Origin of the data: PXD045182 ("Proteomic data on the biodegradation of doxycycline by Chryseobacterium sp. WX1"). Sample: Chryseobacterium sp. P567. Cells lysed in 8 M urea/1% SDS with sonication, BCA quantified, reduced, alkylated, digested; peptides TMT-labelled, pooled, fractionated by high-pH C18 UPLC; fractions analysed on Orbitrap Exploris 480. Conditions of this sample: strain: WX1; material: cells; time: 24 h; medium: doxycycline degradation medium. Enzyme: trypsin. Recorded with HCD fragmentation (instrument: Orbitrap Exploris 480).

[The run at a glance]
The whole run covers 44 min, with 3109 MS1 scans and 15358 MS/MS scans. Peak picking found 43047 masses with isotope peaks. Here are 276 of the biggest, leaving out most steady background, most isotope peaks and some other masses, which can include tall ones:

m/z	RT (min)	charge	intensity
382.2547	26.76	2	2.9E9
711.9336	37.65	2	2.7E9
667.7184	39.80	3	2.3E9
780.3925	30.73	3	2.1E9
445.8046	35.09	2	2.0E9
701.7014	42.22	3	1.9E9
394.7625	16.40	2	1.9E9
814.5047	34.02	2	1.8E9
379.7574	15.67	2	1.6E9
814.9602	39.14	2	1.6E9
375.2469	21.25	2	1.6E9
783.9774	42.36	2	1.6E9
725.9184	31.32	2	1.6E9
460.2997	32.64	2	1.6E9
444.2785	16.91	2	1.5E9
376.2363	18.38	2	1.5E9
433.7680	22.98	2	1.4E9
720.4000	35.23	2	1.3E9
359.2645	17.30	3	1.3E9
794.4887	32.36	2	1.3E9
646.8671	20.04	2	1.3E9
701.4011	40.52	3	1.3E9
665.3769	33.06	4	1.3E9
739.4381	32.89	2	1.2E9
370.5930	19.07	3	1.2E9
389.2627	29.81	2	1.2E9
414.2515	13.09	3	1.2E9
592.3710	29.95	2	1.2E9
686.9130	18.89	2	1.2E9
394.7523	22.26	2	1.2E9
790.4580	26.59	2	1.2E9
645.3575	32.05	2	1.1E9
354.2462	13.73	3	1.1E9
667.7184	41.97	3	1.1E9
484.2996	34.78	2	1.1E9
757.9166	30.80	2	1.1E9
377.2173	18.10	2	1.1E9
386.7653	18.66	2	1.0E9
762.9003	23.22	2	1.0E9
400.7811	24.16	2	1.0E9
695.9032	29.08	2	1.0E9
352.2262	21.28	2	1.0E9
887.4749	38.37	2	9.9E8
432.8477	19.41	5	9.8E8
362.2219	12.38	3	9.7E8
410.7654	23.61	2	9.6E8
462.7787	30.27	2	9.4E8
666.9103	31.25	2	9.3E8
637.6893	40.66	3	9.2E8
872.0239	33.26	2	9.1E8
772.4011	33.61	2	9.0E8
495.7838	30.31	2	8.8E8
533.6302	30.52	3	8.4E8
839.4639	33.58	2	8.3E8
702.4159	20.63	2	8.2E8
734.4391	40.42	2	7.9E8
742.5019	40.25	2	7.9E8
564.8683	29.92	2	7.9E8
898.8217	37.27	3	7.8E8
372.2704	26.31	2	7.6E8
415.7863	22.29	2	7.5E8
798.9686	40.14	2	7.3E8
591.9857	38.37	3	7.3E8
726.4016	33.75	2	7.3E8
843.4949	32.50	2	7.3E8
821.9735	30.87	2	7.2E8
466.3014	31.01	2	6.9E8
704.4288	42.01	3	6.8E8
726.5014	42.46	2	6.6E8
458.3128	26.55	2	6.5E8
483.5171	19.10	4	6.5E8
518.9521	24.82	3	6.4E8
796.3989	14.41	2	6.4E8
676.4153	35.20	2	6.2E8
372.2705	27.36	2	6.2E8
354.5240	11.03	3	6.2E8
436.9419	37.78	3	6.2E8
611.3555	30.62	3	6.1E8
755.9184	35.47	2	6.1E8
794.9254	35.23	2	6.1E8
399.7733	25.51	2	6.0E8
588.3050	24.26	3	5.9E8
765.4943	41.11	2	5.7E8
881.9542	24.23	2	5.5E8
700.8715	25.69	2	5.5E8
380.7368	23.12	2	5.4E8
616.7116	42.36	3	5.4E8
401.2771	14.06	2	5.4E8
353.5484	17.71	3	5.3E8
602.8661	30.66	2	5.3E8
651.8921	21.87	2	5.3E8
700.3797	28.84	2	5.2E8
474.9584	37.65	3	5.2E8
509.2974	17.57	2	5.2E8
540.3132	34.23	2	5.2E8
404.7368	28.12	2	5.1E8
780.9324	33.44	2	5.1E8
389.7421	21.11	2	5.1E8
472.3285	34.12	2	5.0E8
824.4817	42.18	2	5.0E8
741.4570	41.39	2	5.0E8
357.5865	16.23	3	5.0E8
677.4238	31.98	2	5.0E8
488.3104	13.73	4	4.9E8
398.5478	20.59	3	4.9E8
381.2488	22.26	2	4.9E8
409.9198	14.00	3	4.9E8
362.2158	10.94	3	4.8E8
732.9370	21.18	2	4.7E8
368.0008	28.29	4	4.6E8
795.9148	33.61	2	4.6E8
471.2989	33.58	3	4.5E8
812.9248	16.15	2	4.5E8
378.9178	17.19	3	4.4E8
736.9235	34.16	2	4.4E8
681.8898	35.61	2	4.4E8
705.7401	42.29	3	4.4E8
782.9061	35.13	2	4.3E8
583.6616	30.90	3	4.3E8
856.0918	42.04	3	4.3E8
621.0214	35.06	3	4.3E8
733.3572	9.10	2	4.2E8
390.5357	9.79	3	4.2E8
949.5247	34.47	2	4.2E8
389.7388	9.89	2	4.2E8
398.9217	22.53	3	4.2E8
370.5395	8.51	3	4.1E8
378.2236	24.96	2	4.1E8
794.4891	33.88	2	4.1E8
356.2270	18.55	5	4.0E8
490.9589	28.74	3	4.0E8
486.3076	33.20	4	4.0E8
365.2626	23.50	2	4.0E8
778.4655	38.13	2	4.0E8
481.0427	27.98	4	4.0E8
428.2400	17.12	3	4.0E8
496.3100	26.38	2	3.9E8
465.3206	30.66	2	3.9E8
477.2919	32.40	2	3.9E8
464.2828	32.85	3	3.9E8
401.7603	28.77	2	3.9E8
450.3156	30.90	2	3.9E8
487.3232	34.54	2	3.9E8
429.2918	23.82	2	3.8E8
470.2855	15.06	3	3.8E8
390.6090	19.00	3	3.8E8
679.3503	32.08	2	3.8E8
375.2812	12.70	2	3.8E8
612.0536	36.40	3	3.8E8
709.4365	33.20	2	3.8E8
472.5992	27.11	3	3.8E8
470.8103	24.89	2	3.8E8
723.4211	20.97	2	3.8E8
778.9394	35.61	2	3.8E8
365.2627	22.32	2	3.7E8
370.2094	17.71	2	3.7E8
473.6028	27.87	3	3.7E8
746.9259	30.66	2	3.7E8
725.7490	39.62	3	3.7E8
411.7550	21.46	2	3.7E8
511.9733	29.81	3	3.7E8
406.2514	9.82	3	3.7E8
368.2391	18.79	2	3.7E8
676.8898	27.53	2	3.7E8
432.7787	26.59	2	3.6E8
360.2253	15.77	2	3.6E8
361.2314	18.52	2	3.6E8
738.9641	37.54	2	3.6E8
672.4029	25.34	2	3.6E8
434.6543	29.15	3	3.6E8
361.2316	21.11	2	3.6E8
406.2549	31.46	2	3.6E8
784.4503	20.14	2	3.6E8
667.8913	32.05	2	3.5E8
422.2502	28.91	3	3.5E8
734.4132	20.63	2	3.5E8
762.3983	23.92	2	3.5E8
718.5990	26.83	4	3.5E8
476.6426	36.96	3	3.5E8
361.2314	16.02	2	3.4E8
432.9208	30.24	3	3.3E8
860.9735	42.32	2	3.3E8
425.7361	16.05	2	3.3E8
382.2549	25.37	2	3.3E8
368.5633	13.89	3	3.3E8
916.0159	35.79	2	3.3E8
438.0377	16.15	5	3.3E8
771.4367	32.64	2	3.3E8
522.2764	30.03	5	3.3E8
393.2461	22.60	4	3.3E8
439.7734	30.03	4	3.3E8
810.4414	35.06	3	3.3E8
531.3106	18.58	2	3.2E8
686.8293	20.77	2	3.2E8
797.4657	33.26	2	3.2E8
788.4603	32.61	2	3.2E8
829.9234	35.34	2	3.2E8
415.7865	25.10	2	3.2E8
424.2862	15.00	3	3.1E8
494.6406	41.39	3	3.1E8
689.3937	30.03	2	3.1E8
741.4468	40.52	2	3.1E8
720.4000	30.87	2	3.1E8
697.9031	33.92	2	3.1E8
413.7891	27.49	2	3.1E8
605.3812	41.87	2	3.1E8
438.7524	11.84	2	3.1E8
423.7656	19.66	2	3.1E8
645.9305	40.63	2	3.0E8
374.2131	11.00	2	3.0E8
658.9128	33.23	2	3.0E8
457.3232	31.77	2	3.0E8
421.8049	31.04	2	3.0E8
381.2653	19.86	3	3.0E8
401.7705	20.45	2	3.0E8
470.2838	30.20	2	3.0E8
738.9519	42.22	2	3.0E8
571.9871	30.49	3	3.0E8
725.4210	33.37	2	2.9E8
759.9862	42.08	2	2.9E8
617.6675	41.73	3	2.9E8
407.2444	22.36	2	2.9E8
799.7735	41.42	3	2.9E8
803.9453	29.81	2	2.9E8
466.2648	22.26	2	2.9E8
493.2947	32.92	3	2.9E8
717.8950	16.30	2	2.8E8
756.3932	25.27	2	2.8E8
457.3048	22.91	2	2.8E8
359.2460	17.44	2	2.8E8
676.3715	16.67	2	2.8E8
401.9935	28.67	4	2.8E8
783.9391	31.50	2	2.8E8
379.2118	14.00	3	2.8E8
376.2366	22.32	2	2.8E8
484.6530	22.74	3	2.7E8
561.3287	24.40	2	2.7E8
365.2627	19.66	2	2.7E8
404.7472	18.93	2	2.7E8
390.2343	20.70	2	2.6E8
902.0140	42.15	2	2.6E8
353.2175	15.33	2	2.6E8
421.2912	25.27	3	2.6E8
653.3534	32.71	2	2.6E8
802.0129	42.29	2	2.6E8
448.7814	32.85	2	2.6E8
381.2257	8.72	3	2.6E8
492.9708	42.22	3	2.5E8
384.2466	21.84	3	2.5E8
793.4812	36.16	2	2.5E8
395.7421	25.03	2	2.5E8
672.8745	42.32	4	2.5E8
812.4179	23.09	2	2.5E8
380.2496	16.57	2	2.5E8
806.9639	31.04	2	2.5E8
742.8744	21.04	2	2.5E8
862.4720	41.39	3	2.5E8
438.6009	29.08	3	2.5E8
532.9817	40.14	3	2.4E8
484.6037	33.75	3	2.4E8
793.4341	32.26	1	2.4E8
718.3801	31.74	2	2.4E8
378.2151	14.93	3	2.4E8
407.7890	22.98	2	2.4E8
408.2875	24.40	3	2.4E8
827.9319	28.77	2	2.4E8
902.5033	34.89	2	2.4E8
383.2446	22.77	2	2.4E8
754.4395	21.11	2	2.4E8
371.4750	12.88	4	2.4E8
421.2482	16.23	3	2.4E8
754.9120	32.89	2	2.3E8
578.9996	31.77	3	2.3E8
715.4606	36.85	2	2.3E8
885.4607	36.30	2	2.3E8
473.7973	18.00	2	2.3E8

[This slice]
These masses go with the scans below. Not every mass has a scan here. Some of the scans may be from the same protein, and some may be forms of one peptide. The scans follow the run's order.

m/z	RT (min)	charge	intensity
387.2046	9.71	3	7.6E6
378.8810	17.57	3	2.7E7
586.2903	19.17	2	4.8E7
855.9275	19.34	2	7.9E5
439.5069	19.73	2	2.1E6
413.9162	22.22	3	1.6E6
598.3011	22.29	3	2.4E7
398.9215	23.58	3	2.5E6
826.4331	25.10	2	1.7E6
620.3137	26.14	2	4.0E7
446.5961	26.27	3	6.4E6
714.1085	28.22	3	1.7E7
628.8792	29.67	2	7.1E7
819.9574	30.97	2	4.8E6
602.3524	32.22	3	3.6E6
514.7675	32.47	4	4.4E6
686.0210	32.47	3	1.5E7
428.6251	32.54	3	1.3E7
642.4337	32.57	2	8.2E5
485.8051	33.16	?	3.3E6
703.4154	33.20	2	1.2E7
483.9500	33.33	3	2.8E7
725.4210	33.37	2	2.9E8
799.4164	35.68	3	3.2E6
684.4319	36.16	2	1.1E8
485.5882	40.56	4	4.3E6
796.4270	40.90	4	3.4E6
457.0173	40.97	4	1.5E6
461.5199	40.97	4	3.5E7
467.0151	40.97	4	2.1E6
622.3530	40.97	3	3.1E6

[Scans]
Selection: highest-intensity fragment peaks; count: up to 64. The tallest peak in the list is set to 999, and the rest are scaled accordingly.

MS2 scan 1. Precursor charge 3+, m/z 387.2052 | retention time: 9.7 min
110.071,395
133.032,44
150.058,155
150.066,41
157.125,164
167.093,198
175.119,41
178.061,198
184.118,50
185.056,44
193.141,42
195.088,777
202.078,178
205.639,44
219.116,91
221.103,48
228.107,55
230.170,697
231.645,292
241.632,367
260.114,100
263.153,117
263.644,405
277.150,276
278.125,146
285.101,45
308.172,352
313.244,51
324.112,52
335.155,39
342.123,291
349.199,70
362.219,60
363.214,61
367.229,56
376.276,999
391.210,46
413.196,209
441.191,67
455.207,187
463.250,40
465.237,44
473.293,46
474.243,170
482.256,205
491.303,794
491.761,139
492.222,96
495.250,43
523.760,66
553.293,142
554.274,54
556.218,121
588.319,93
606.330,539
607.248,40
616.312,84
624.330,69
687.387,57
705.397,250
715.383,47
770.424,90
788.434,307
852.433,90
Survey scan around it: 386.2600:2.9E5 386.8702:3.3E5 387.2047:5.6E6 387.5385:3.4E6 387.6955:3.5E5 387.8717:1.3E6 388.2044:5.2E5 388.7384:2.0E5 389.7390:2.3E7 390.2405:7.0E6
Top candidate: LGHM[Oxidation]VDDK[TMT6plex]
ID confidence: 99%
Next best: none in contention
Ions assigned: 110.07 [imm(H)], 228.11 [b4(2+)], 230.17 [cleaved tag], 308.17 [b3], 335.16 [b6(2+)], 342.12 [int GHM[Oxidation]], 376.28 [y1], 391.21 [b4-CH4SO], 441.19 [int GHM[Oxidation]V], 455.21 [b4], 463.25 [y6-CH4SO(2+)], 473.29 [y2-H2O], 491.30 [y2], 491.76 [y7-CH4SO(2+)], 495.25 [y6(2+)], 523.76 [y7(2+)], 554.27 [b5], 588.32 [y3-H2O], 606.33 [y3], 687.39 [y4-H2O], 705.40 [y4], 788.43 [y5-CH4SO], 852.43 [y5]

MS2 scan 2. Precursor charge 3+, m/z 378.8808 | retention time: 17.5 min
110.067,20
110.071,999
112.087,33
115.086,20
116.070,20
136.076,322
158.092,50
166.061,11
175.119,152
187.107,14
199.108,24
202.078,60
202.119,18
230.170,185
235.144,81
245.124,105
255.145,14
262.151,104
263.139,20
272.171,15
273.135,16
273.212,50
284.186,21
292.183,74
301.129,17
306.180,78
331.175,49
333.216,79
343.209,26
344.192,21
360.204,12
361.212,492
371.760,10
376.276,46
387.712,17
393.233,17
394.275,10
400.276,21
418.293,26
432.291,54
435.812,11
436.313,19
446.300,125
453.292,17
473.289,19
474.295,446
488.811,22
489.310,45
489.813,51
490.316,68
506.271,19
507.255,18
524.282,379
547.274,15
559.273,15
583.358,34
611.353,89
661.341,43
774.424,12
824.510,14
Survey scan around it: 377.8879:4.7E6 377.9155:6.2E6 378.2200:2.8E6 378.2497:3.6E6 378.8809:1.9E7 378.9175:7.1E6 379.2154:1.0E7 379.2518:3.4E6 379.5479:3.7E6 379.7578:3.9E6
Top candidate: [TMT6plex]-MIHYVSR
ID confidence: 99%
Next best: none in contention
Ions assigned: 110.07 [imm(H)], 112.09 [imm(R-NH3)], 136.08 [imm(Y)], 158.09 [y1-NH3], 175.12 [y1], 187.11 [int VS], 230.17 [cleaved tag], 235.14 [int YV-CO], 245.12 [y2-NH3], 262.15 [y2], 263.14 [int YV], 273.14 [int HY-CO], 301.13 [int HY], 306.18 [b3(2+)], 331.18 [y5(2+)], 333.22 [a1], 343.21 [y3-H2O], 344.19 [y3-NH3], 361.21 [b1], 387.71 [b4(2+)], 446.30 [a2], 474.30 [b2], 506.27 [y4-H2O], 507.26 [y4-NH3], 524.28 [y4], 583.36 [a3], 611.35 [b3], 661.34 [y5]

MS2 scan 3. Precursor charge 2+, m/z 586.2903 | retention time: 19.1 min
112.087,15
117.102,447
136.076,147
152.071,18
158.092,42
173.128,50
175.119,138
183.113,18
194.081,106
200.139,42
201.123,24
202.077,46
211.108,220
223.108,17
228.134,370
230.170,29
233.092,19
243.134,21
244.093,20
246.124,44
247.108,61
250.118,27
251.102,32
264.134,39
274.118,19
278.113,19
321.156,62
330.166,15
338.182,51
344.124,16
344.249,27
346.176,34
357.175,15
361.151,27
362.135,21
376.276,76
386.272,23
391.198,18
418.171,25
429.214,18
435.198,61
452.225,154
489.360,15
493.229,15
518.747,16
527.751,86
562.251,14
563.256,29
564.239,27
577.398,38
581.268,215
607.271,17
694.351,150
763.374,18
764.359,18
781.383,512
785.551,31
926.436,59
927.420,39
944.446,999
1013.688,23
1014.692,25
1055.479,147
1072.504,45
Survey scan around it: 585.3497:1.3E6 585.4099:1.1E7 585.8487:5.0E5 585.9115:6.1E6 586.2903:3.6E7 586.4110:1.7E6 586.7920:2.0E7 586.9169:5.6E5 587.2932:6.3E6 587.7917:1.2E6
Top candidate: VQYSIENYR
ID confidence: 99%
Next best: none in contention
Ions assigned: 112.09 [imm(R-NH3)], 136.08 [imm(Y)], 158.09 [y1-NH3], 173.13 [int SI-CO], 175.12 [y1], 183.11 [int SI-H2O], 200.14 [a2], 201.12 [int SI], 211.11 [b2-NH3], 223.11 [int YS-CO], 228.13 [b2], 233.09 [int YS-H2O], 243.13 [int IE], 244.09 [int EN], 250.12 [int NY-CO], 251.10 [int YS], 278.11 [int NY], 321.16 [y2-NH3], 330.17 [int SIE], 338.18 [y2], 357.18 [int IEN], 391.20 [b3], 435.20 [y3-NH3], 452.23 [y3], 493.23 [int YSIE], 527.75 [y8-H2O(2+)], 563.26 [y4-H2O], 564.24 [y4-NH3], 581.27 [y4], 694.35 [y5], 763.37 [y6-H2O], 764.36 [y6-NH3], 781.38 [y6], 926.44 [y7-H2O], 927.42 [y7-NH3], 944.45 [y7], 1055.48 [y8-NH3], 1072.50 [y8]

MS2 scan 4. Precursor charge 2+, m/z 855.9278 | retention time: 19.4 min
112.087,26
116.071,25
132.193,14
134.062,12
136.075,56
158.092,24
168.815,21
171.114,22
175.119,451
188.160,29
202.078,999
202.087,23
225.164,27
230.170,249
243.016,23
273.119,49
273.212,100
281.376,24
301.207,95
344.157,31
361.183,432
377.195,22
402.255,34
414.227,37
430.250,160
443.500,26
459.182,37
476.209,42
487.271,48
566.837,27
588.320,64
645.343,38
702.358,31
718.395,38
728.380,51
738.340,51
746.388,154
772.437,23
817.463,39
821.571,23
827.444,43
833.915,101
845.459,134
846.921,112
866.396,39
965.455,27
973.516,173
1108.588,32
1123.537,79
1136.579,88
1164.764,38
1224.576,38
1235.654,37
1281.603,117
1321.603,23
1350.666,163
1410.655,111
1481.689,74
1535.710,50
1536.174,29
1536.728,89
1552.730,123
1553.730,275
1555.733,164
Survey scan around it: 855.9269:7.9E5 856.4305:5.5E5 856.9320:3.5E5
Top candidate: [TMT6plex]-AEGTGTVQYVDADR
ID confidence: 99%
Next best: none in contention
Ions assigned: 112.09 [imm(R-NH3)], 136.08 [imm(Y)], 158.09 [y1-NH3], 175.12 [y1], 230.17 [cleaved tag], 273.12 [y2-NH3], 273.21 [a1], 301.21 [b1], 344.16 [y3-NH3], 361.18 [y3], 402.26 [a2], 430.25 [b2], 459.18 [y4-NH3], 476.21 [y4], 487.27 [b3], 588.32 [b4], 645.34 [b5], 718.40 [a6], 728.38 [b6-H2O], 738.34 [y6], 746.39 [b6], 817.46 [a7], 827.44 [b7-H2O], 845.46 [b7], 846.92 [p-H2O(2+)], 866.40 [y7], 965.46 [y8], 973.52 [b8], 1108.59 [a9], 1123.54 [y10], 1136.58 [b9], 1224.58 [y11], 1235.65 [b10], 1281.60 [y12], 1350.67 [b11], 1410.66 [y13], 1536.73 [b13]

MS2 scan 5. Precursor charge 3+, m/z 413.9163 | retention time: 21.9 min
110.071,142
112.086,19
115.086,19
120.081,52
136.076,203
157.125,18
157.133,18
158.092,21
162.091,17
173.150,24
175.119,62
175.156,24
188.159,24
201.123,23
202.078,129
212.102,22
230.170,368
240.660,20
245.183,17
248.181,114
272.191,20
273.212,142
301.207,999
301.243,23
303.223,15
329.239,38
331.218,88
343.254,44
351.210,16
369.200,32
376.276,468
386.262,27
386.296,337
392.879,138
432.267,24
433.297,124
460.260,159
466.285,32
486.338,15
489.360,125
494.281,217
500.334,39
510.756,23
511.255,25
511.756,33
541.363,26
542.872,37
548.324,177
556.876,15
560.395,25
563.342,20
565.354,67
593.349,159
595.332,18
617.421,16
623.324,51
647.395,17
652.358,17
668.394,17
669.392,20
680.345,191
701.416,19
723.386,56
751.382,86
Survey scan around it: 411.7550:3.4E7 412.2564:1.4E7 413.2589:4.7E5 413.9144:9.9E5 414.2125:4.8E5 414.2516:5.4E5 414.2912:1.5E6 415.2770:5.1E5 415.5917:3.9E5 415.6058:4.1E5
Top candidate: [TMT6plex]-TEYGAIK[TMT6plex]
ID confidence: 85%
Next best: another sequence or form, 15%
Ions assigned: 136.08 [imm(Y)], 230.17 [cleaved tag], 245.18 [y2(2+)], 272.19 [y3-NH3(2+)], 303.22 [a1], 331.22 [b1], 376.28 [y1], 432.27 [a2], 460.26 [b2], 489.36 [y2], 560.40 [y3], 595.33 [a3], 617.42 [y4], 623.32 [b3], 680.35 [b4], 723.39 [a5], 751.38 [b5]

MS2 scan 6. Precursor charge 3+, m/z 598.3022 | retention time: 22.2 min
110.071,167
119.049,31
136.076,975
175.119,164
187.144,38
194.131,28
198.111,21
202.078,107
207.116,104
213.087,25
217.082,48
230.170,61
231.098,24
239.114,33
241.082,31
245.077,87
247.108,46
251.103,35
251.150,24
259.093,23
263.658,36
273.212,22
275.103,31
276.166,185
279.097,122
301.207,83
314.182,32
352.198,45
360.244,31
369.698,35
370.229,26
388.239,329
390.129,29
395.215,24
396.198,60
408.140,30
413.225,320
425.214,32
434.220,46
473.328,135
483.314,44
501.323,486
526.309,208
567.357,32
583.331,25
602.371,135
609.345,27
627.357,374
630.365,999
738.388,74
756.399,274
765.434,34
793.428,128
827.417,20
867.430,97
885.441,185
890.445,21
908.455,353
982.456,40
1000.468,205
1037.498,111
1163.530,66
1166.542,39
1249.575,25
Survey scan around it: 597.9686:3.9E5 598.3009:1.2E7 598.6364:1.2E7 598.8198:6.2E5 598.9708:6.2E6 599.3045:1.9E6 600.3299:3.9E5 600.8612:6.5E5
Top candidate: [TMT6plex]-ASIQ[Deamidated]YDEETLHTR
ID confidence: 99%
Next best: none in contention
Ions assigned: 110.07 [imm(H)], 136.08 [imm(Y)], 175.12 [y1], 198.11 [y3-H2O(2+)], 207.12 [y3(2+)], 213.09 [int ET-H2O], 217.08 [int DE-CO], 230.17 [cleaved tag], 231.10 [int ET], 239.11 [int HT], 241.08 [int EE-H2O], 245.08 [int DE], 251.10 [int YD-CO], 251.15 [int LH], 259.09 [int EE], 263.66 [y4(2+)], 273.21 [a1], 276.17 [y2], 279.10 [int YD], 301.21 [b1], 314.18 [y5(2+)], 352.20 [int TLH], 360.24 [a2], 369.70 [y6-H2O(2+)], 370.23 [b2-H2O], 388.24 [b2], 395.22 [y3-H2O], 396.20 [y3-NH3], 408.14 [int Q[Deamidated]YD], 413.23 [y3], 434.22 [y7-H2O(2+)], 473.33 [a3], 483.31 [b3-H2O], 501.32 [b3], 526.31 [y4], 602.37 [a4], 609.35 [y5-H2O], 627.36 [y5], 630.37 [b4], 738.39 [y6-H2O], 756.40 [y6], 765.43 [a5], 793.43 [b5], 867.43 [y7-H2O], 885.44 [y7], 890.45 [b6-H2O], 908.46 [b6], 982.46 [y8-H2O], 1000.47 [y8], 1037.50 [b7], 1163.53 [y9], 1166.54 [b8], 1249.58 [b9-H2O]

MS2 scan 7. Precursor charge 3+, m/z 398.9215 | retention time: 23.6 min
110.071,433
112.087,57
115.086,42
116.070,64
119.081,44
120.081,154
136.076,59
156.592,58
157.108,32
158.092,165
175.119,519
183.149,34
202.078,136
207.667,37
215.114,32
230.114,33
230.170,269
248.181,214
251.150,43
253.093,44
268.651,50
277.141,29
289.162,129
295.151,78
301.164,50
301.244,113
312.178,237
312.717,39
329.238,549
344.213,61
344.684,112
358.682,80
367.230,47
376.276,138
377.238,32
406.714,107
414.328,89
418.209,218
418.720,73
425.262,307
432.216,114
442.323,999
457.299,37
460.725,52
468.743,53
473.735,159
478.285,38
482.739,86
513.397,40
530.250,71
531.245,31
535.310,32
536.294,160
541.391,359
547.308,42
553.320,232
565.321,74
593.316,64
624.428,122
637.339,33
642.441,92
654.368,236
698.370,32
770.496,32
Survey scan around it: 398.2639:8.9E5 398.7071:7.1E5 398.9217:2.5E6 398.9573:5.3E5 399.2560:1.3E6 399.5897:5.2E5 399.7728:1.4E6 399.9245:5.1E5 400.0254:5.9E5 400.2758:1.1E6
Top candidate: [TMT6plex]-VIVTQLHR
ID confidence: 99%
Next best: none in contention
Ions assigned: 110.07 [imm(H)], 112.09 [imm(R-NH3)], 156.59 [y2(2+)], 157.11 [y1-H2O], 158.09 [y1-NH3], 175.12 [y1], 230.11 [int TQ], 230.17 [cleaved tag], 251.15 [int LH], 268.65 [y4-NH3(2+)], 295.15 [y2-NH3], 301.24 [a1], 312.18 [y2], 329.24 [b1], 414.33 [a2], 425.26 [y3], 442.32 [b2], 513.40 [a3], 535.31 [y4-H2O], 536.29 [y4-NH3], 541.39 [b3], 553.32 [y4], 624.43 [b4-H2O], 637.34 [y5-NH3], 642.44 [b4], 654.37 [y5], 770.50 [b5]

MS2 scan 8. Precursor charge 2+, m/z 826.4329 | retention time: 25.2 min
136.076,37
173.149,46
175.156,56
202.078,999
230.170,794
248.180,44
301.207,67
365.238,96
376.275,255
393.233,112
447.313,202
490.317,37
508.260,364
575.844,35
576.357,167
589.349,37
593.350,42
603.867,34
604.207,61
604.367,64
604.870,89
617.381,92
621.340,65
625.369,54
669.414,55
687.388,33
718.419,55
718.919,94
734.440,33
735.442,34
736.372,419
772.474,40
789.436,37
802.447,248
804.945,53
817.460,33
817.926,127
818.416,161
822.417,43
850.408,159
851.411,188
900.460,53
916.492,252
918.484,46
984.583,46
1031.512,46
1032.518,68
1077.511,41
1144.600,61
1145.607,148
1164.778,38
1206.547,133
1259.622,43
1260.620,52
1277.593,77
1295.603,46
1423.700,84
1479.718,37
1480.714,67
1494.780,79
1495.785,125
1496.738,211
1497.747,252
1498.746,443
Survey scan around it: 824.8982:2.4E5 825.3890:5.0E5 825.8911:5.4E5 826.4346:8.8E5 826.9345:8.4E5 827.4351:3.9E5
Top candidate: [TMT6plex]-YDLDNPEEAK[TMT6plex]
ID confidence: 99%
Next best: none in contention
Ions assigned: 136.08 [imm(Y)], 230.17 [cleaved tag], 365.24 [a1], 376.28 [y1], 393.23 [b1], 447.31 [y2], 508.26 [b2], 576.36 [y3], 593.35 [a3], 621.34 [b3], 687.39 [y4-H2O], 736.37 [b4], 802.45 [y5], 817.93 [p-NH3(2+)], 822.42 [a5], 850.41 [b5], 916.49 [y6], 1031.51 [y7], 1144.60 [y8], 1259.62 [y9], 1260.62 [y9 isotope]

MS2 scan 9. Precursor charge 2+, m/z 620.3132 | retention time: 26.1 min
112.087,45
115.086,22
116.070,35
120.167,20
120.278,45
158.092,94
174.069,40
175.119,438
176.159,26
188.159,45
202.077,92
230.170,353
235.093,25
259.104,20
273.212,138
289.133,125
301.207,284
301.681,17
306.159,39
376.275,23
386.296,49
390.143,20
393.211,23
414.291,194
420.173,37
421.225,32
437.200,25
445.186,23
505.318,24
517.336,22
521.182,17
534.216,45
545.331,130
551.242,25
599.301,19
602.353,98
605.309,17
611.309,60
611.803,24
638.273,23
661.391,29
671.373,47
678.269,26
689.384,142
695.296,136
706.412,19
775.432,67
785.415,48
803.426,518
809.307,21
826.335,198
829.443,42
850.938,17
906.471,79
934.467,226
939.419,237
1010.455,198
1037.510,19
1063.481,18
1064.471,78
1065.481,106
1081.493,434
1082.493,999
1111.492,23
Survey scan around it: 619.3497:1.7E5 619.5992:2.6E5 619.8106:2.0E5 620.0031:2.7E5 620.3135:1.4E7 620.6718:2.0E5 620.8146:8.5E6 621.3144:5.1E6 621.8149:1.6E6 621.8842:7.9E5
Top candidate: [TMT6plex]-ALMGSNMMR
ID confidence: 99%
Next best: none in contention
Ions assigned: 112.09 [imm(R-NH3)], 158.09 [y1-NH3], 175.12 [y1], 230.17 [cleaved tag], 259.10 [int GSN], 273.21 [a1], 289.13 [y2-NH3], 301.21 [b1], 306.16 [y2], 386.30 [a2], 390.14 [int MGSN], 414.29 [b2], 420.17 [y3-NH3], 437.20 [y3], 517.34 [a3], 534.22 [y4-NH3], 545.33 [b3], 551.24 [y4], 602.35 [b4], 611.31 [p-H2O(2+)], 611.80 [p-NH3(2+)], 638.27 [y5], 661.39 [a5], 671.37 [b5-H2O], 678.27 [y6-NH3], 689.38 [b5], 695.30 [y6], 775.43 [a6], 785.42 [b6-H2O], 803.43 [b6], 809.31 [y7-NH3], 826.34 [y7], 906.47 [a7], 934.47 [b7], 939.42 [y8]

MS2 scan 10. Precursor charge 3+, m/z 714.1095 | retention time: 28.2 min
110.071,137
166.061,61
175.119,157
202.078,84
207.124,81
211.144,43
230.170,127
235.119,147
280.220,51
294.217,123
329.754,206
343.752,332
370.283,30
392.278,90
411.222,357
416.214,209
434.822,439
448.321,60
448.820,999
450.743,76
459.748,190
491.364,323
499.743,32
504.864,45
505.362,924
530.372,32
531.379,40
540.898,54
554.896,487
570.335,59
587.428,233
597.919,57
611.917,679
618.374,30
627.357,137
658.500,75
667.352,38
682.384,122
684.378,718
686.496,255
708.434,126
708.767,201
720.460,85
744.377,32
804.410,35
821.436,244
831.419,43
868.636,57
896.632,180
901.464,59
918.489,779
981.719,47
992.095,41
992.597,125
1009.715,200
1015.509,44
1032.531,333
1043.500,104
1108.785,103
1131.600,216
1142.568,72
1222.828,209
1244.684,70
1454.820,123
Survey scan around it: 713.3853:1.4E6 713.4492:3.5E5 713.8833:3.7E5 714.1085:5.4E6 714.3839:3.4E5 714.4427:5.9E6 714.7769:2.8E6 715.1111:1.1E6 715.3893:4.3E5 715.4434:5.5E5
Top candidate: [TMT6plex]-K[TMT6plex]VPLIVNPHGGPQGIR
ID confidence: 99%
Next best: none in contention
Ions assigned: 110.07 [imm(H)], 175.12 [y1], 207.12 [int PH-CO], 211.14 [int PL], 230.17 [cleaved tag], 235.12 [int PH], 294.22 [b1(2+)], 343.75 [b2(2+)], 392.28 [b3(2+)], 411.22 [y8(2+)], 448.82 [b4(2+)], 459.75 [y9(2+)], 505.36 [b5(2+)], 554.90 [b6(2+)], 570.34 [y5], 587.43 [b1], 611.92 [b7(2+)], 627.36 [y6], 658.50 [a2], 667.35 [y7-NH3], 684.38 [y7], 686.50 [b2], 708.43 [p-NH3(3+)], 708.77 [p-NH3(3+) isotope], 720.46 [b9-NH3(2+)], 804.41 [y8-NH3], 821.44 [y8], 868.64 [a4], 896.63 [b4], 901.46 [y9-NH3], 918.49 [y9], 981.72 [a5], 1009.72 [b5], 1015.51 [y10-NH3], 1032.53 [y10], 1108.79 [b6], 1131.60 [y11], 1222.83 [b7], 1244.68 [y12], 1454.82 [y14]

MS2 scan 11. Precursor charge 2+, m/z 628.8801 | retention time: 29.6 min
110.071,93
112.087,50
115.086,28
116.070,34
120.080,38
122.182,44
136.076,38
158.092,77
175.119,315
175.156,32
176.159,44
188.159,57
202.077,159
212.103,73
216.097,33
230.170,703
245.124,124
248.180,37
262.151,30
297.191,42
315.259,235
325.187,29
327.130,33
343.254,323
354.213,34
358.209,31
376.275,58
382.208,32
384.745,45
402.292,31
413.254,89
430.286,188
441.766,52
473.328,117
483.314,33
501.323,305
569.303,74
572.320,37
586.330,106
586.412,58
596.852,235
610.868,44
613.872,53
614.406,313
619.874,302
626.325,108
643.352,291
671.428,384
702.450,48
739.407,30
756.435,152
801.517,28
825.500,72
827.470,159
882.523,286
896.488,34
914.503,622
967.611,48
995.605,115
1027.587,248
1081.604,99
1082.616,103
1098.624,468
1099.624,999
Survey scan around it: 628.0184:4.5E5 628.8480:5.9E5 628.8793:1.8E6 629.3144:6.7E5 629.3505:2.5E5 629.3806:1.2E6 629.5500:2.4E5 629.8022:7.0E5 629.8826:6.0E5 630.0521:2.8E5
Top candidate: [TMT6plex]-LSALGPGGLSR
ID confidence: 99%
Next best: none in contention
Ions assigned: 112.09 [imm(R-NH3)], 158.09 [y1-NH3], 175.12 [y1], 212.10 [int GPG], 230.17 [cleaved tag], 245.12 [y2-NH3], 262.15 [y2], 315.26 [a1], 325.19 [int LGPG], 343.25 [b1], 358.21 [y3-NH3], 402.29 [a2], 430.29 [b2], 473.33 [a3], 483.31 [b3-H2O], 501.32 [b3], 569.30 [y6-NH3], 586.33 [y6], 586.41 [a4], 614.41 [b4], 619.87 [p-H2O(2+)], 626.33 [y7-NH3], 643.35 [y7], 671.43 [b5], 739.41 [y8-NH3], 756.44 [y8], 825.50 [b7], 827.47 [y9], 882.52 [b8], 896.49 [y10-H2O], 914.50 [y10], 967.61 [a9], 995.61 [b9]

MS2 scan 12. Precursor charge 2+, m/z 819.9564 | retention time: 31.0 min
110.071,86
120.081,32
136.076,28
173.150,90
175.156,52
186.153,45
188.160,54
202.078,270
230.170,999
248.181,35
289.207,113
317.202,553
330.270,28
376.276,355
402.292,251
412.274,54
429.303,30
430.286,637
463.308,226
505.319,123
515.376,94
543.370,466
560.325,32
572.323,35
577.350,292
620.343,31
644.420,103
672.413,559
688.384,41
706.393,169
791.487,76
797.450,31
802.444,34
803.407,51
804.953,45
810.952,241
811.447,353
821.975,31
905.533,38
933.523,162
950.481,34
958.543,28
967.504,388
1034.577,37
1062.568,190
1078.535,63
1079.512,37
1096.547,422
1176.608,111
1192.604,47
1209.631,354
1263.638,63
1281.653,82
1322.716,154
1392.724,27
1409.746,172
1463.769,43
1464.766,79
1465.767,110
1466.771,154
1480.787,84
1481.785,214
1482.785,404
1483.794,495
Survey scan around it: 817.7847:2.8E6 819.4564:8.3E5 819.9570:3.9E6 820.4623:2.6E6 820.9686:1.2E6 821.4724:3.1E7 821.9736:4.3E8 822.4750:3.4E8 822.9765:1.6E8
Top candidate: [TMT6plex]-SIIEFNENSK[TMT6plex]
ID confidence: 99%
Next best: none in contention
Ions assigned: 120.08 [imm(F)], 230.17 [cleaved tag], 289.21 [a1], 317.20 [b1], 376.28 [y1], 402.29 [a2], 412.27 [b2-H2O], 430.29 [b2], 463.31 [y2], 515.38 [a3], 543.37 [b3], 560.33 [y3-NH3], 577.35 [y3], 644.42 [a4], 672.41 [b4], 688.38 [y4-H2O], 706.39 [y4], 803.41 [y5-NH3], 810.95 [p-H2O(2+)], 811.45 [p-NH3(2+)], 905.53 [a6], 933.52 [b6], 950.48 [y6-NH3], 967.50 [y6], 1034.58 [a7], 1062.57 [b7], 1078.54 [y7-H2O], 1079.51 [y7-NH3], 1096.55 [y7], 1176.61 [b8], 1192.60 [y8-NH3], 1209.63 [y8], 1263.64 [b9], 1322.72 [y9]

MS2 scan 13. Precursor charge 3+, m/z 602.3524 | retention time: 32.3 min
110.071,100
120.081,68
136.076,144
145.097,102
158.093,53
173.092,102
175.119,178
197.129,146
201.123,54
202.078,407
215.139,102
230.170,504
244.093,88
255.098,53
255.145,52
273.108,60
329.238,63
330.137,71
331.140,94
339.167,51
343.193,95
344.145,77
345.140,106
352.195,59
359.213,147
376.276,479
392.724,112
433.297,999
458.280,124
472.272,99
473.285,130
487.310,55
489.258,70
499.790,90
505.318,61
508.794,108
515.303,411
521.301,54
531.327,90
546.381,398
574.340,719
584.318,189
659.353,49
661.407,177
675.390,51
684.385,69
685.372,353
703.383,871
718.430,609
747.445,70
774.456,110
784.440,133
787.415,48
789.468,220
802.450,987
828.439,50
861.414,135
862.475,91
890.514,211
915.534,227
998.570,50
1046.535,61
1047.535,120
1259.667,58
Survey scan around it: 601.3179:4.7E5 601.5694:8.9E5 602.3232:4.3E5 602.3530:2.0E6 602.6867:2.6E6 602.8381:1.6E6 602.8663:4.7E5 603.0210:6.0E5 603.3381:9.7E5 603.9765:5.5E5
Top candidate: [TMT6plex]-VSGQ[Deamidated]TVITAGDLGK[TMT6plex]
ID confidence: 95%
Next best: none in contention
Ions assigned: 145.10 [int TA-CO], 173.09 [int TA], 197.13 [int IT-H2O], 201.12 [int TV], 215.14 [int IT], 230.17 [cleaved tag], 244.09 [int AGD], 329.24 [b1], 345.14 [int TAGD], 376.28 [y1], 433.30 [y2], 546.38 [y3], 584.32 [b4-H2O], 661.41 [y4], 675.39 [a5], 685.37 [b5-H2O], 703.38 [b5], 718.43 [y5], 774.46 [a6], 784.44 [b6-H2O], 789.47 [y6], 802.45 [b6], 890.51 [y7], 915.53 [b7], 998.57 [b8-H2O], 1259.67 [b11]

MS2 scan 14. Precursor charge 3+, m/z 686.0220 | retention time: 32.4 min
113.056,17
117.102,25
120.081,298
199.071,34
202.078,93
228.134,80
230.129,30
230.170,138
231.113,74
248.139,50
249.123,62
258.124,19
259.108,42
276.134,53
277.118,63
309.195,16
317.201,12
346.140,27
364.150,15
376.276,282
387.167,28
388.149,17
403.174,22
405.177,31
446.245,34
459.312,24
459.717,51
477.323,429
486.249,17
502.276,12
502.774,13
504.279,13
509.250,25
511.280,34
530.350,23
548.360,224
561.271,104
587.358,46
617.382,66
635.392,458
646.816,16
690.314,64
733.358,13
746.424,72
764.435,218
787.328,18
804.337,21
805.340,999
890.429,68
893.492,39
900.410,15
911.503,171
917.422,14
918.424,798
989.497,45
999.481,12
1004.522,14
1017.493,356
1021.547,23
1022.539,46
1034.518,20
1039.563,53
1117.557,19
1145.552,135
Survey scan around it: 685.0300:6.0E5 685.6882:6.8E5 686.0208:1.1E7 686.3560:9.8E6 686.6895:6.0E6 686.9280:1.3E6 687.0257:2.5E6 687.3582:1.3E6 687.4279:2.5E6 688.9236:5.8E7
Top candidate: [TMT6plex]-SEDEDLVQFESATK[TMT6plex]
ID confidence: 99%
Next best: none in contention
Ions assigned: 120.08 [imm(F)], 228.13 [int VQ], 230.17 [cleaved tag], 248.14 [int QF-CO], 249.12 [int FE-CO], 259.11 [int FE-H2O], 276.13 [int QF], 277.12 [int FE], 309.20 [y4-H2O(2+)], 317.20 [b1], 346.14 [int FES-H2O], 364.15 [int FES], 376.28 [y1], 387.17 [int QFE-H2O], 405.18 [int QFE], 446.25 [b2], 459.31 [y2-H2O], 477.32 [y2], 511.28 [y7-H2O(2+)], 530.35 [y3-H2O], 548.36 [y3], 561.27 [b3], 617.38 [y4-H2O], 635.39 [y4], 690.31 [b4], 746.42 [y5-H2O], 764.44 [y5], 787.33 [b5-H2O], 805.34 [b5], 890.43 [a6], 893.49 [y6-H2O], 900.41 [b6-H2O], 911.50 [y6], 918.42 [b6], 989.50 [a7], 999.48 [b7-H2O], 1017.49 [b7], 1021.55 [y7-H2O], 1022.54 [y7-NH3], 1039.56 [y7], 1117.56 [a8], 1145.55 [b8]

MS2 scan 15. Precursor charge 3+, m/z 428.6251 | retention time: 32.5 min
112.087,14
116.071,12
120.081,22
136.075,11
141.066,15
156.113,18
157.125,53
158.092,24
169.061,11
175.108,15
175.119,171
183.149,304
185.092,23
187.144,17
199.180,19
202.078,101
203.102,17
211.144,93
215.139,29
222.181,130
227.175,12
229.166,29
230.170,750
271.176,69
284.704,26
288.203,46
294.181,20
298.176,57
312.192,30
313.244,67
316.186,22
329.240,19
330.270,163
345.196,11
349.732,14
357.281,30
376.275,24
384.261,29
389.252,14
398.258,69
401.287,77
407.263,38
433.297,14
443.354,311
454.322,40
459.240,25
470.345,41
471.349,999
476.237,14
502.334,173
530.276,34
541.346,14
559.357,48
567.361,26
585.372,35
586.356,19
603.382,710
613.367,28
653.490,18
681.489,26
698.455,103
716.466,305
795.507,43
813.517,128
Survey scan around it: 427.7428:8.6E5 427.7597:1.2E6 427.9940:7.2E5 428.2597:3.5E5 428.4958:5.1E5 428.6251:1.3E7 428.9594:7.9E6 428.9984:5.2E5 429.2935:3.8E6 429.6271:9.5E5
Top candidate: K[TMT6plex]LPLTTLLR
ID confidence: 95%
Next best: none in contention
Ions assigned: 112.09 [imm(R-NH3)], 158.09 [y1-NH3], 175.11 [int TT-CO], 175.12 [y1], 183.15 [int LP-CO], 185.09 [int TT-H2O], 187.14 [int LT-CO], 203.10 [int TT], 211.14 [int LP], 215.14 [int LT], 227.18 [b2-H2O(2+)], 230.17 [cleaved tag], 271.18 [y2-NH3], 284.70 [b3(2+)], 288.20 [y2], 294.18 [int PLT-H2O], 298.18 [int LTT-H2O], 312.19 [int PLT], 316.19 [int LTT], 330.27 [a1], 349.73 [y6-H2O(2+)], 384.26 [y3-NH3], 398.26 [y7-H2O(2+)], 401.29 [y3], 407.26 [y7(2+)], 443.35 [a2], 454.32 [b2-NH3], 471.35 [b2], 502.33 [y4], 585.37 [y5-H2O], 586.36 [y5-NH3], 603.38 [y5], 653.49 [a4], 681.49 [b4], 698.46 [y6-H2O], 716.47 [y6], 795.51 [y7-H2O], 813.52 [y7]

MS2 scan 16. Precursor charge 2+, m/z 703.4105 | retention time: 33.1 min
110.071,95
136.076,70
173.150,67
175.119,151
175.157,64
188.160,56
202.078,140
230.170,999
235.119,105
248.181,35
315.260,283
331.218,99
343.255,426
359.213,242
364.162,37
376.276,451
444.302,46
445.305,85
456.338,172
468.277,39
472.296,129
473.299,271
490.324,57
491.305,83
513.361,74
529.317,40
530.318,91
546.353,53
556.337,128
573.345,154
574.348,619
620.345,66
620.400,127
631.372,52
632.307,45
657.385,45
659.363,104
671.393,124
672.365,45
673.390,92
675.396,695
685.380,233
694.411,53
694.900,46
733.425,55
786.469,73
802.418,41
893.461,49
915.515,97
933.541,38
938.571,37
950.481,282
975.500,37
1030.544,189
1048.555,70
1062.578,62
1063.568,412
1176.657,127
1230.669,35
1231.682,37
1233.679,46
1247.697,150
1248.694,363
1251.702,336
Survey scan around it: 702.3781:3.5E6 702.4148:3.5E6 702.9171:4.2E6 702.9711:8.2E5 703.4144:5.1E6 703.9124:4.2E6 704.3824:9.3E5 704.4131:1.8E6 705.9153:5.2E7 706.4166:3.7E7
Top candidate: [TMT6plex]-IIGC[Carbamidomethyl]LEDK[TMT6plex]
ID confidence: 99%
Next best: none in contention
Ions assigned: 230.17 [cleaved tag], 315.26 [a1], 343.26 [b1], 376.28 [y1], 456.34 [b2], 491.31 [y2], 513.36 [b3], 620.35 [y3], 673.39 [b4], 694.41 [p-H2O(2+)], 694.90 [p-NH3(2+)], 733.43 [y4], 786.47 [b5], 893.46 [y5], 915.52 [b6], 950.48 [y6], 1030.54 [b7], 1063.57 [y7]

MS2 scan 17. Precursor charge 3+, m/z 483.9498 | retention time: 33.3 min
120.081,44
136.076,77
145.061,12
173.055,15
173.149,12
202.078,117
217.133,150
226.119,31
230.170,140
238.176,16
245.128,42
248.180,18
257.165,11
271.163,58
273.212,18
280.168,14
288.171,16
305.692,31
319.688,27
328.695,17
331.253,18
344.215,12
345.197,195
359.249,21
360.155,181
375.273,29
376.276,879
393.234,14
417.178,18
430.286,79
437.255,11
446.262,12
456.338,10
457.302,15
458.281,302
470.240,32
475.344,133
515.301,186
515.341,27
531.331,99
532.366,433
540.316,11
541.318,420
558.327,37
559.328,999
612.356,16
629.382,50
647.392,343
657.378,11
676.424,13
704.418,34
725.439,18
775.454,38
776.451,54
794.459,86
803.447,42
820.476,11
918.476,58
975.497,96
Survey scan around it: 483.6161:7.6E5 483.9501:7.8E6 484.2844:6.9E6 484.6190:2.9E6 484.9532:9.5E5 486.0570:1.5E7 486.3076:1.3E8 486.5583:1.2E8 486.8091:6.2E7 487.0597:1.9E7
Top candidate: [TMT6plex]-DLTPFDGVK[TMT6plex]
ID confidence: 99%
Next best: none in contention
Ions assigned: 120.08 [imm(F)], 145.06 [int DG-CO], 173.06 [int DG], 217.13 [int PF-CO], 230.17 [cleaved tag], 238.18 [y2(2+)], 245.13 [int PF], 345.20 [b1], 359.25 [y1-NH3], 360.16 [int PFD], 376.28 [y1], 417.18 [int PFDG], 430.29 [a2], 437.26 [y6-H2O(2+)], 446.26 [y6(2+)], 458.28 [b2], 475.34 [y2], 515.34 [y3-NH3], 531.33 [a3], 532.37 [y3], 541.32 [b3-H2O], 559.33 [b3], 629.38 [y4-H2O], 647.39 [y4], 775.45 [a5], 776.45 [y5-H2O], 794.46 [y5], 803.45 [b5], 918.48 [b6], 975.50 [b7]

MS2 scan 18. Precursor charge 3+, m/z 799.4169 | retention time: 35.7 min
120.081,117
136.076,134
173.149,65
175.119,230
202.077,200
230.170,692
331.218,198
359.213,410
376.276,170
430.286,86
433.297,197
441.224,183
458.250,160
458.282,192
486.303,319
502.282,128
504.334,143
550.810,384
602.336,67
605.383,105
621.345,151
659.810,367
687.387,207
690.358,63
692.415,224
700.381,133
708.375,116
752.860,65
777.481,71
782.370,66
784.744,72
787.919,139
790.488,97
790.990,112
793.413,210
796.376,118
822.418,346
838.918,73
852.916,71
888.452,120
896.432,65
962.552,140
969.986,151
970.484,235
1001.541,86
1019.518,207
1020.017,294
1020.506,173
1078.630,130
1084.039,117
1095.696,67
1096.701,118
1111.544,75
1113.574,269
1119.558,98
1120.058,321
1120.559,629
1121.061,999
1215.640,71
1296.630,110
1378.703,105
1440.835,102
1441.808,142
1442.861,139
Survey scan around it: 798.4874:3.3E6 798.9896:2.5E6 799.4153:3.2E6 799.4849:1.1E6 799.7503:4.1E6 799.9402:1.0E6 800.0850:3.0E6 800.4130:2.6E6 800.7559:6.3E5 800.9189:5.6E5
Top candidate: none found

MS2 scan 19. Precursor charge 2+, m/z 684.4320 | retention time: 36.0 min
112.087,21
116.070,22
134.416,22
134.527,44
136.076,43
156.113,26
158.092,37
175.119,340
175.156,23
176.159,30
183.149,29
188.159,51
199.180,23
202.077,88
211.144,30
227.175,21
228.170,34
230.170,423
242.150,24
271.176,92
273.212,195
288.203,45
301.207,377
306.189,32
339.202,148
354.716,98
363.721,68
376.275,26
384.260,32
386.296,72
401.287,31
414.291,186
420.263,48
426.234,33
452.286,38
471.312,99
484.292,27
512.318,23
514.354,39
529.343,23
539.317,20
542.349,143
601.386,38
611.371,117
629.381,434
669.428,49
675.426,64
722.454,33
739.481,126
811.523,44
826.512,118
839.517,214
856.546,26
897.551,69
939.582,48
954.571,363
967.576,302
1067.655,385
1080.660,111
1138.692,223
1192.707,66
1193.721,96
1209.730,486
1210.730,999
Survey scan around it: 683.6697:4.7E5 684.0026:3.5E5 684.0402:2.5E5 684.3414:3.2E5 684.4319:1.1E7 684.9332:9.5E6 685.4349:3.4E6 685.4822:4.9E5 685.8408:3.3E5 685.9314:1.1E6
Top candidate: [TMT6plex]-ALGASPLQIIR
ID confidence: 99%
Next best: none in contention
Ions assigned: 112.09 [imm(R-NH3)], 158.09 [y1-NH3], 175.12 [y1], 183.15 [int PL-CO], 199.18 [int II-CO], 211.14 [int PL], 227.18 [int II], 230.17 [cleaved tag], 242.15 [int LQ], 271.18 [y2-NH3], 273.21 [a1], 288.20 [y2], 301.21 [b1], 339.20 [int PLQ], 384.26 [y3-NH3], 386.30 [a2], 401.29 [y3], 414.29 [b2], 426.23 [int SPLQ], 452.29 [int PLQI], 471.31 [b3], 512.32 [y4-NH3], 514.35 [a4], 529.34 [y4], 542.35 [b4], 601.39 [a5], 611.37 [b5-H2O], 629.38 [b5], 675.43 [p-H2O(2+)], 722.45 [y6-NH3], 739.48 [y6], 811.52 [a7], 826.51 [y7], 839.52 [b7], 897.55 [y8], 939.58 [a8], 954.57 [y9], 967.58 [b8], 1067.66 [y10], 1080.66 [b9]

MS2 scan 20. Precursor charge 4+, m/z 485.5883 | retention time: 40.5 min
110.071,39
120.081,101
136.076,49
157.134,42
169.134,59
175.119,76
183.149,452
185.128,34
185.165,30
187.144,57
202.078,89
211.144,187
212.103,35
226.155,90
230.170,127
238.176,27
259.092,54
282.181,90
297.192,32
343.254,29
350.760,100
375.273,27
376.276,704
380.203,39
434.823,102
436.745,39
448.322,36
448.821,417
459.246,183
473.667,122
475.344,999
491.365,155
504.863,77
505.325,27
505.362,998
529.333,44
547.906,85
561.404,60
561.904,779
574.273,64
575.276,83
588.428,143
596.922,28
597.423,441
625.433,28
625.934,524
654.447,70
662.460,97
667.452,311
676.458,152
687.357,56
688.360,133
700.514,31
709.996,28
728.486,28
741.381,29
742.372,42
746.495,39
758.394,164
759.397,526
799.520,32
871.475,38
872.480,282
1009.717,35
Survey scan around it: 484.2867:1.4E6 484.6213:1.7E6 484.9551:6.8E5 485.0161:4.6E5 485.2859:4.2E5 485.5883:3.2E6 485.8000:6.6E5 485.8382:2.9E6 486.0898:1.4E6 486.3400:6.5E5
Top candidate: [TMT6plex]-LK[TMT6plex]PVLLAGTIVK[TMT6plex]
ID confidence: 99%
Next best: none in contention
Ions assigned: 157.13 [int LA-CO], 185.13 [int LA], 230.17 [cleaved tag], 238.18 [y2(2+)], 343.25 [b1], 350.76 [b2(2+)], 376.28 [y1], 448.82 [b4(2+)], 475.34 [y2], 505.36 [b5(2+)], 561.90 [b6(2+)], 588.43 [y3], 597.42 [b7(2+)], 625.93 [b8(2+)], 667.45 [b9-H2O(2+)], 676.46 [b9(2+)], 700.51 [b2], 728.49 [y5-H2O], 746.50 [y5], 799.52 [y6-H2O], 1009.72 [b5]

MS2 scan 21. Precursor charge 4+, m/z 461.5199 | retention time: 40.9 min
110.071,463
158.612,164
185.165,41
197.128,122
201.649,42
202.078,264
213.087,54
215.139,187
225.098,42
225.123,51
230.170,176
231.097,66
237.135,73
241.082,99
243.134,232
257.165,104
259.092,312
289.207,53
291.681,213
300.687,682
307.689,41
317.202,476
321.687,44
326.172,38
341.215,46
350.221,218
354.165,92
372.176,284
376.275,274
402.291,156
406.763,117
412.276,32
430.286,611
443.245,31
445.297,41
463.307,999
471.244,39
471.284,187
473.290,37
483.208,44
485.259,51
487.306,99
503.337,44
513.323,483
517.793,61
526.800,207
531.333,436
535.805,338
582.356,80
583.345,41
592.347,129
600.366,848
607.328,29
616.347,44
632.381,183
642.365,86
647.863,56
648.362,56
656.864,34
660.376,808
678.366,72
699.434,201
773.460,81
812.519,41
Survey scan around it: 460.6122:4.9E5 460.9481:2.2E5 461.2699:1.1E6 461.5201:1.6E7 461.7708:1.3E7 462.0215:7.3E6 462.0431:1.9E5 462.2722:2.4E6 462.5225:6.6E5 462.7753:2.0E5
Top candidate: [TMT6plex]-SLTELEELVHSK[TMT6plex]
ID confidence: 99%
Next best: none in contention
Ions assigned: 110.07 [imm(H)], 197.13 [int LT-H2O], 213.09 [int TE-H2O], 215.14 [int LT], 225.10 [int HS], 225.12 [int EL-H2O], 230.17 [cleaved tag], 231.10 [int TE], 237.14 [int VH], 241.08 [int EE-H2O], 243.13 [int EL], 259.09 [int EE], 289.21 [a1], 291.68 [y3-H2O(2+)], 300.69 [y3(2+)], 317.20 [b1], 341.22 [y4-H2O(2+)], 350.22 [y4(2+)], 354.17 [int ELE-H2O], 372.18 [int ELE], 376.28 [y1], 402.29 [a2], 406.76 [y5(2+)], 412.28 [b2-H2O], 430.29 [b2], 445.30 [y2-H2O], 463.31 [y2], 471.24 [int EELV], 471.28 [y6(2+)], 485.26 [int LEEL], 503.34 [a3], 513.32 [b3-H2O], 526.80 [y7-H2O(2+)], 531.33 [b3], 535.81 [y7(2+)], 582.36 [y3-H2O], 583.35 [y3-NH3], 592.35 [y8(2+)], 600.37 [y3], 632.38 [a4], 642.37 [b4-H2O], 647.86 [y9-H2O(2+)], 648.36 [y9-NH3(2+)], 656.86 [y9(2+)], 660.38 [b4], 699.43 [y4], 773.46 [b5], 812.52 [y5]

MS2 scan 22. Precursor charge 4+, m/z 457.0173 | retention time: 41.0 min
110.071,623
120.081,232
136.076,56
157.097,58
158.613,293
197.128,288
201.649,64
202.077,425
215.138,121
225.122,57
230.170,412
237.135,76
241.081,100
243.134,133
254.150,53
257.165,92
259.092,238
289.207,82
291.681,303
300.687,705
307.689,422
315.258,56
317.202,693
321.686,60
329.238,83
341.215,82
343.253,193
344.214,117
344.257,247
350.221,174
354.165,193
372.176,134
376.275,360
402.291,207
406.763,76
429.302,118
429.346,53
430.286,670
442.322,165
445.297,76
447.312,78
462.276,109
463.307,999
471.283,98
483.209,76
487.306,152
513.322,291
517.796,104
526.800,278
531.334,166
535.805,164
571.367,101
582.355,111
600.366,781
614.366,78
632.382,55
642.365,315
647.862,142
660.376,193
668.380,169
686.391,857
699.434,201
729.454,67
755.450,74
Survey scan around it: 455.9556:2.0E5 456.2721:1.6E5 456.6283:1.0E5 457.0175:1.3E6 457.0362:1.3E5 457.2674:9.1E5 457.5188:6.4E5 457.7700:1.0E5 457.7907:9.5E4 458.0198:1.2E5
Top candidate: [TMT6plex]-SLTE[Dehydrated]LEELVHSK[TMT6plex]
ID confidence: 35%
Next best: [TMT6plex]-SLT[Dehydrated]ELEELVHSK[TMT6plex], 20%; [TMT6plex]-SLTELE[Dehydrated]ELVHSK[TMT6plex], 20%; [TMT6plex]-SLTELEE[Dehydrated]LVHSK[TMT6plex], 10%; another sequence or form, 15%
Ions assigned (best match): 110.07 [imm(H)], 197.13 [int E[Dehydrated]L-CO], 215.14 [int LT], 225.12 [int E[Dehydrated]L], 230.17 [cleaved tag], 237.14 [int VH], 241.08 [int EE-H2O], 243.13 [int LE], 259.09 [int EE], 289.21 [a1], 291.68 [y3-H2O(2+)], 300.69 [y3(2+)], 317.20 [b1], 341.22 [y4-H2O(2+)], 350.22 [y4(2+)], 354.17 [int E[Dehydrated]LE], 372.18 [int LEE], 376.28 [y1], 402.29 [a2], 406.76 [y5(2+)], 430.29 [b2], 445.30 [y2-H2O], 462.28 [y6-H2O(2+)], 463.31 [y2], 471.28 [y6(2+)], 483.21 [int E[Dehydrated]LEE], 513.32 [b3-H2O], 526.80 [y7-H2O(2+)], 531.33 [b3], 535.81 [y7(2+)], 582.36 [y3-H2O], 600.37 [y3], 642.37 [b4], 647.86 [y9(2+)], 699.43 [y4], 755.45 [b5]

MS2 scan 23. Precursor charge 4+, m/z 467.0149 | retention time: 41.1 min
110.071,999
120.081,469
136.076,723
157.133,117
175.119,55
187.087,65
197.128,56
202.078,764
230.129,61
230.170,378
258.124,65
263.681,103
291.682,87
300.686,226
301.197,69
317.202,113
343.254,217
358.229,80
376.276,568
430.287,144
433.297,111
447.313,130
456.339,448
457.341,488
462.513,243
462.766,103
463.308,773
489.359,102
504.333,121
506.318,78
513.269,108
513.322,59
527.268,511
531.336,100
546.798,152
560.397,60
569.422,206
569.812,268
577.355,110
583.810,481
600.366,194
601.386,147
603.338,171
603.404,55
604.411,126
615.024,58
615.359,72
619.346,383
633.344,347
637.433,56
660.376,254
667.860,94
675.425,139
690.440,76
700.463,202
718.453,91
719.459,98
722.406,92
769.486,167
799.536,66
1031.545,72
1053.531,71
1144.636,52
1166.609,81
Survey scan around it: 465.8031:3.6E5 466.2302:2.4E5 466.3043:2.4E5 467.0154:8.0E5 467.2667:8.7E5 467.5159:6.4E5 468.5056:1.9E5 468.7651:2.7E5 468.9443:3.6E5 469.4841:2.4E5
Relative to scan 21, this peptide measures about 21.98 Da heavier. The peaks in common include scan 21's b1, b2, b3, b4, y1, y2, y3 and y3(2+). Moved by the same mass, divided by the ion's charge: scan 21's y7(2+) to 546.80, y8(2+) to 603.34, y9(2+) to 667.86.
Top candidate: [TMT6plex]-SLTELEELVHSK[TMT6plex] with a sodium ion in place of a proton (+21.982 Da); the site is not settled
ID confidence: 90%
Next best: none in contention
Ions assigned: 110.07 [imm(H)], 230.17 [cleaved tag], 291.68 [y3-H2O(2+)], 300.69 [y3(2+)], 317.20 [b1], 376.28 [y1], 430.29 [b2], 462.51 [p-H2O(4+)], 462.77 [p-H2O(4+) isotope], 463.31 [y2], 513.32 [b3-H2O], 531.34 [b3], 546.80 [y7(2+)], 600.37 [y3], 603.34 [y8(2+)], 660.38 [b4], 667.86 [y9(2+)], 1053.53 [b7], 1166.61 [b8]

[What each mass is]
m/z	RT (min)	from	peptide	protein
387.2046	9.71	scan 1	LGHM[Oxidation]VDDK[TMT6plex]	rpoB
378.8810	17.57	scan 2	[TMT6plex]-MIHYVSR	ligA
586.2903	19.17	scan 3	VQYSIENYR	rpoA
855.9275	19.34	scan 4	[TMT6plex]-AEGTGTVQYVDADR	rpoB
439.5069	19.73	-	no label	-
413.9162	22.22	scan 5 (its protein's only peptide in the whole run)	[TMT6plex]-TEYGAIK[TMT6plex]	murB (rests on one peptide)
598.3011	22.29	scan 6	[TMT6plex]-ASIQ[Deamidated]YDEETLHTR	rpoA
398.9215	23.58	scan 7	[TMT6plex]-VIVTQLHR	rpoB
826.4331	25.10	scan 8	[TMT6plex]-YDLDNPEEAK[TMT6plex]	S9 family peptidase (A0A411DM74)
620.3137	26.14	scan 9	[TMT6plex]-ALMGSNMMR	rpoB
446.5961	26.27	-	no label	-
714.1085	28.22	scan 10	[TMT6plex]-K[TMT6plex]VPLIVNPHGGPQGIR	S9 family peptidase (A0A411DM74)
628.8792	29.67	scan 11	[TMT6plex]-LSALGPGGLSR	rpoB
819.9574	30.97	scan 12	[TMT6plex]-SIIEFNENSK[TMT6plex]	S9 family peptidase (A0A411DM74)
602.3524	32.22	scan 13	[TMT6plex]-VSGQ[Deamidated]TVITAGDLGK[TMT6plex]	rpoA
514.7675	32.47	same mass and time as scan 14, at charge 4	[TMT6plex]-SEDEDLVQFESATK[TMT6plex]	rpoB
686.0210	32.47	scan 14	[TMT6plex]-SEDEDLVQFESATK[TMT6plex]	rpoB
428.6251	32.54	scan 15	K[TMT6plex]LPLTTLLR	rpoB
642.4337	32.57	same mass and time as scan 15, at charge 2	K[TMT6plex]LPLTTLLR	rpoB
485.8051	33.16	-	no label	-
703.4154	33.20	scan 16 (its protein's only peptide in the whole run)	[TMT6plex]-IIGC[Carbamidomethyl]LEDK[TMT6plex]	Glycolipid-binding domain-containing protein (A0A411DJC3) (rests on one peptide)
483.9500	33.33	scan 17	[TMT6plex]-DLTPFDGVK[TMT6plex]	S9 family peptidase (A0A411DM74)
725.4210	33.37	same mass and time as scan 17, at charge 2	[TMT6plex]-DLTPFDGVK[TMT6plex]	S9 family peptidase (A0A411DM74)
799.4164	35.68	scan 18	no label	-
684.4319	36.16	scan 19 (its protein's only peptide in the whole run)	[TMT6plex]-ALGASPLQIIR	metI (rests on one peptide)
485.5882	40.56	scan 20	[TMT6plex]-LK[TMT6plex]PVLLAGTIVK[TMT6plex]	ligA
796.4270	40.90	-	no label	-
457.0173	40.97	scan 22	[TMT6plex]-SLTE[Dehydrated]LEELVHSK[TMT6plex] (site uncertain)	rpoA
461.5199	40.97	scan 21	[TMT6plex]-SLTELEELVHSK[TMT6plex]	rpoA
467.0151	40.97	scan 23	[TMT6plex]-SLTELEELVHSK[TMT6plex] with a sodium ion in place of a proton (+21.982 Da); the site is not settled	rpoA
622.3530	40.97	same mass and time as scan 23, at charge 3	[TMT6plex]-SLTELEELVHSK[TMT6plex] plus a sodium ion in place of a proton (+21.982 Da), site not determined	rpoA

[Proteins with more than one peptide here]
- Scans 1, 4, 7, 9, 11, 14 and 15: 7 peptides of DNA-directed RNA polymerase subunit beta (rpoB, A0A411DI75, Chryseobacterium indologenes). These scans cover residues 146-153, 202-210, 493-503, 644-652, 683-696, 704-717 and 1167-1174 of its 1273 residues.
- Scans 2 and 20: 2 peptides of DNA ligase (ligA, A0A0N0IUA6, Chryseobacterium indologenes). These scans cover residues 339-350 and 436-442 of its 668 residues.
- Scans 3, 6, 13, 21, 22 and 23: 4 peptides of DNA-directed RNA polymerase subunit alpha (rpoA, A0A411DNM4, Chryseobacterium indologenes). These scans cover residues 104-117, 180-188, 242-254 and 303-314 of its 331 residues.
- Scans 8, 10, 12 and 17: 4 peptides of S9 family peptidase (EU348_09810, A0A411DM74, Chryseobacterium indologenes). These scans cover residues 149-157, 255-264, 434-449 and 575-584 of its 667 residues.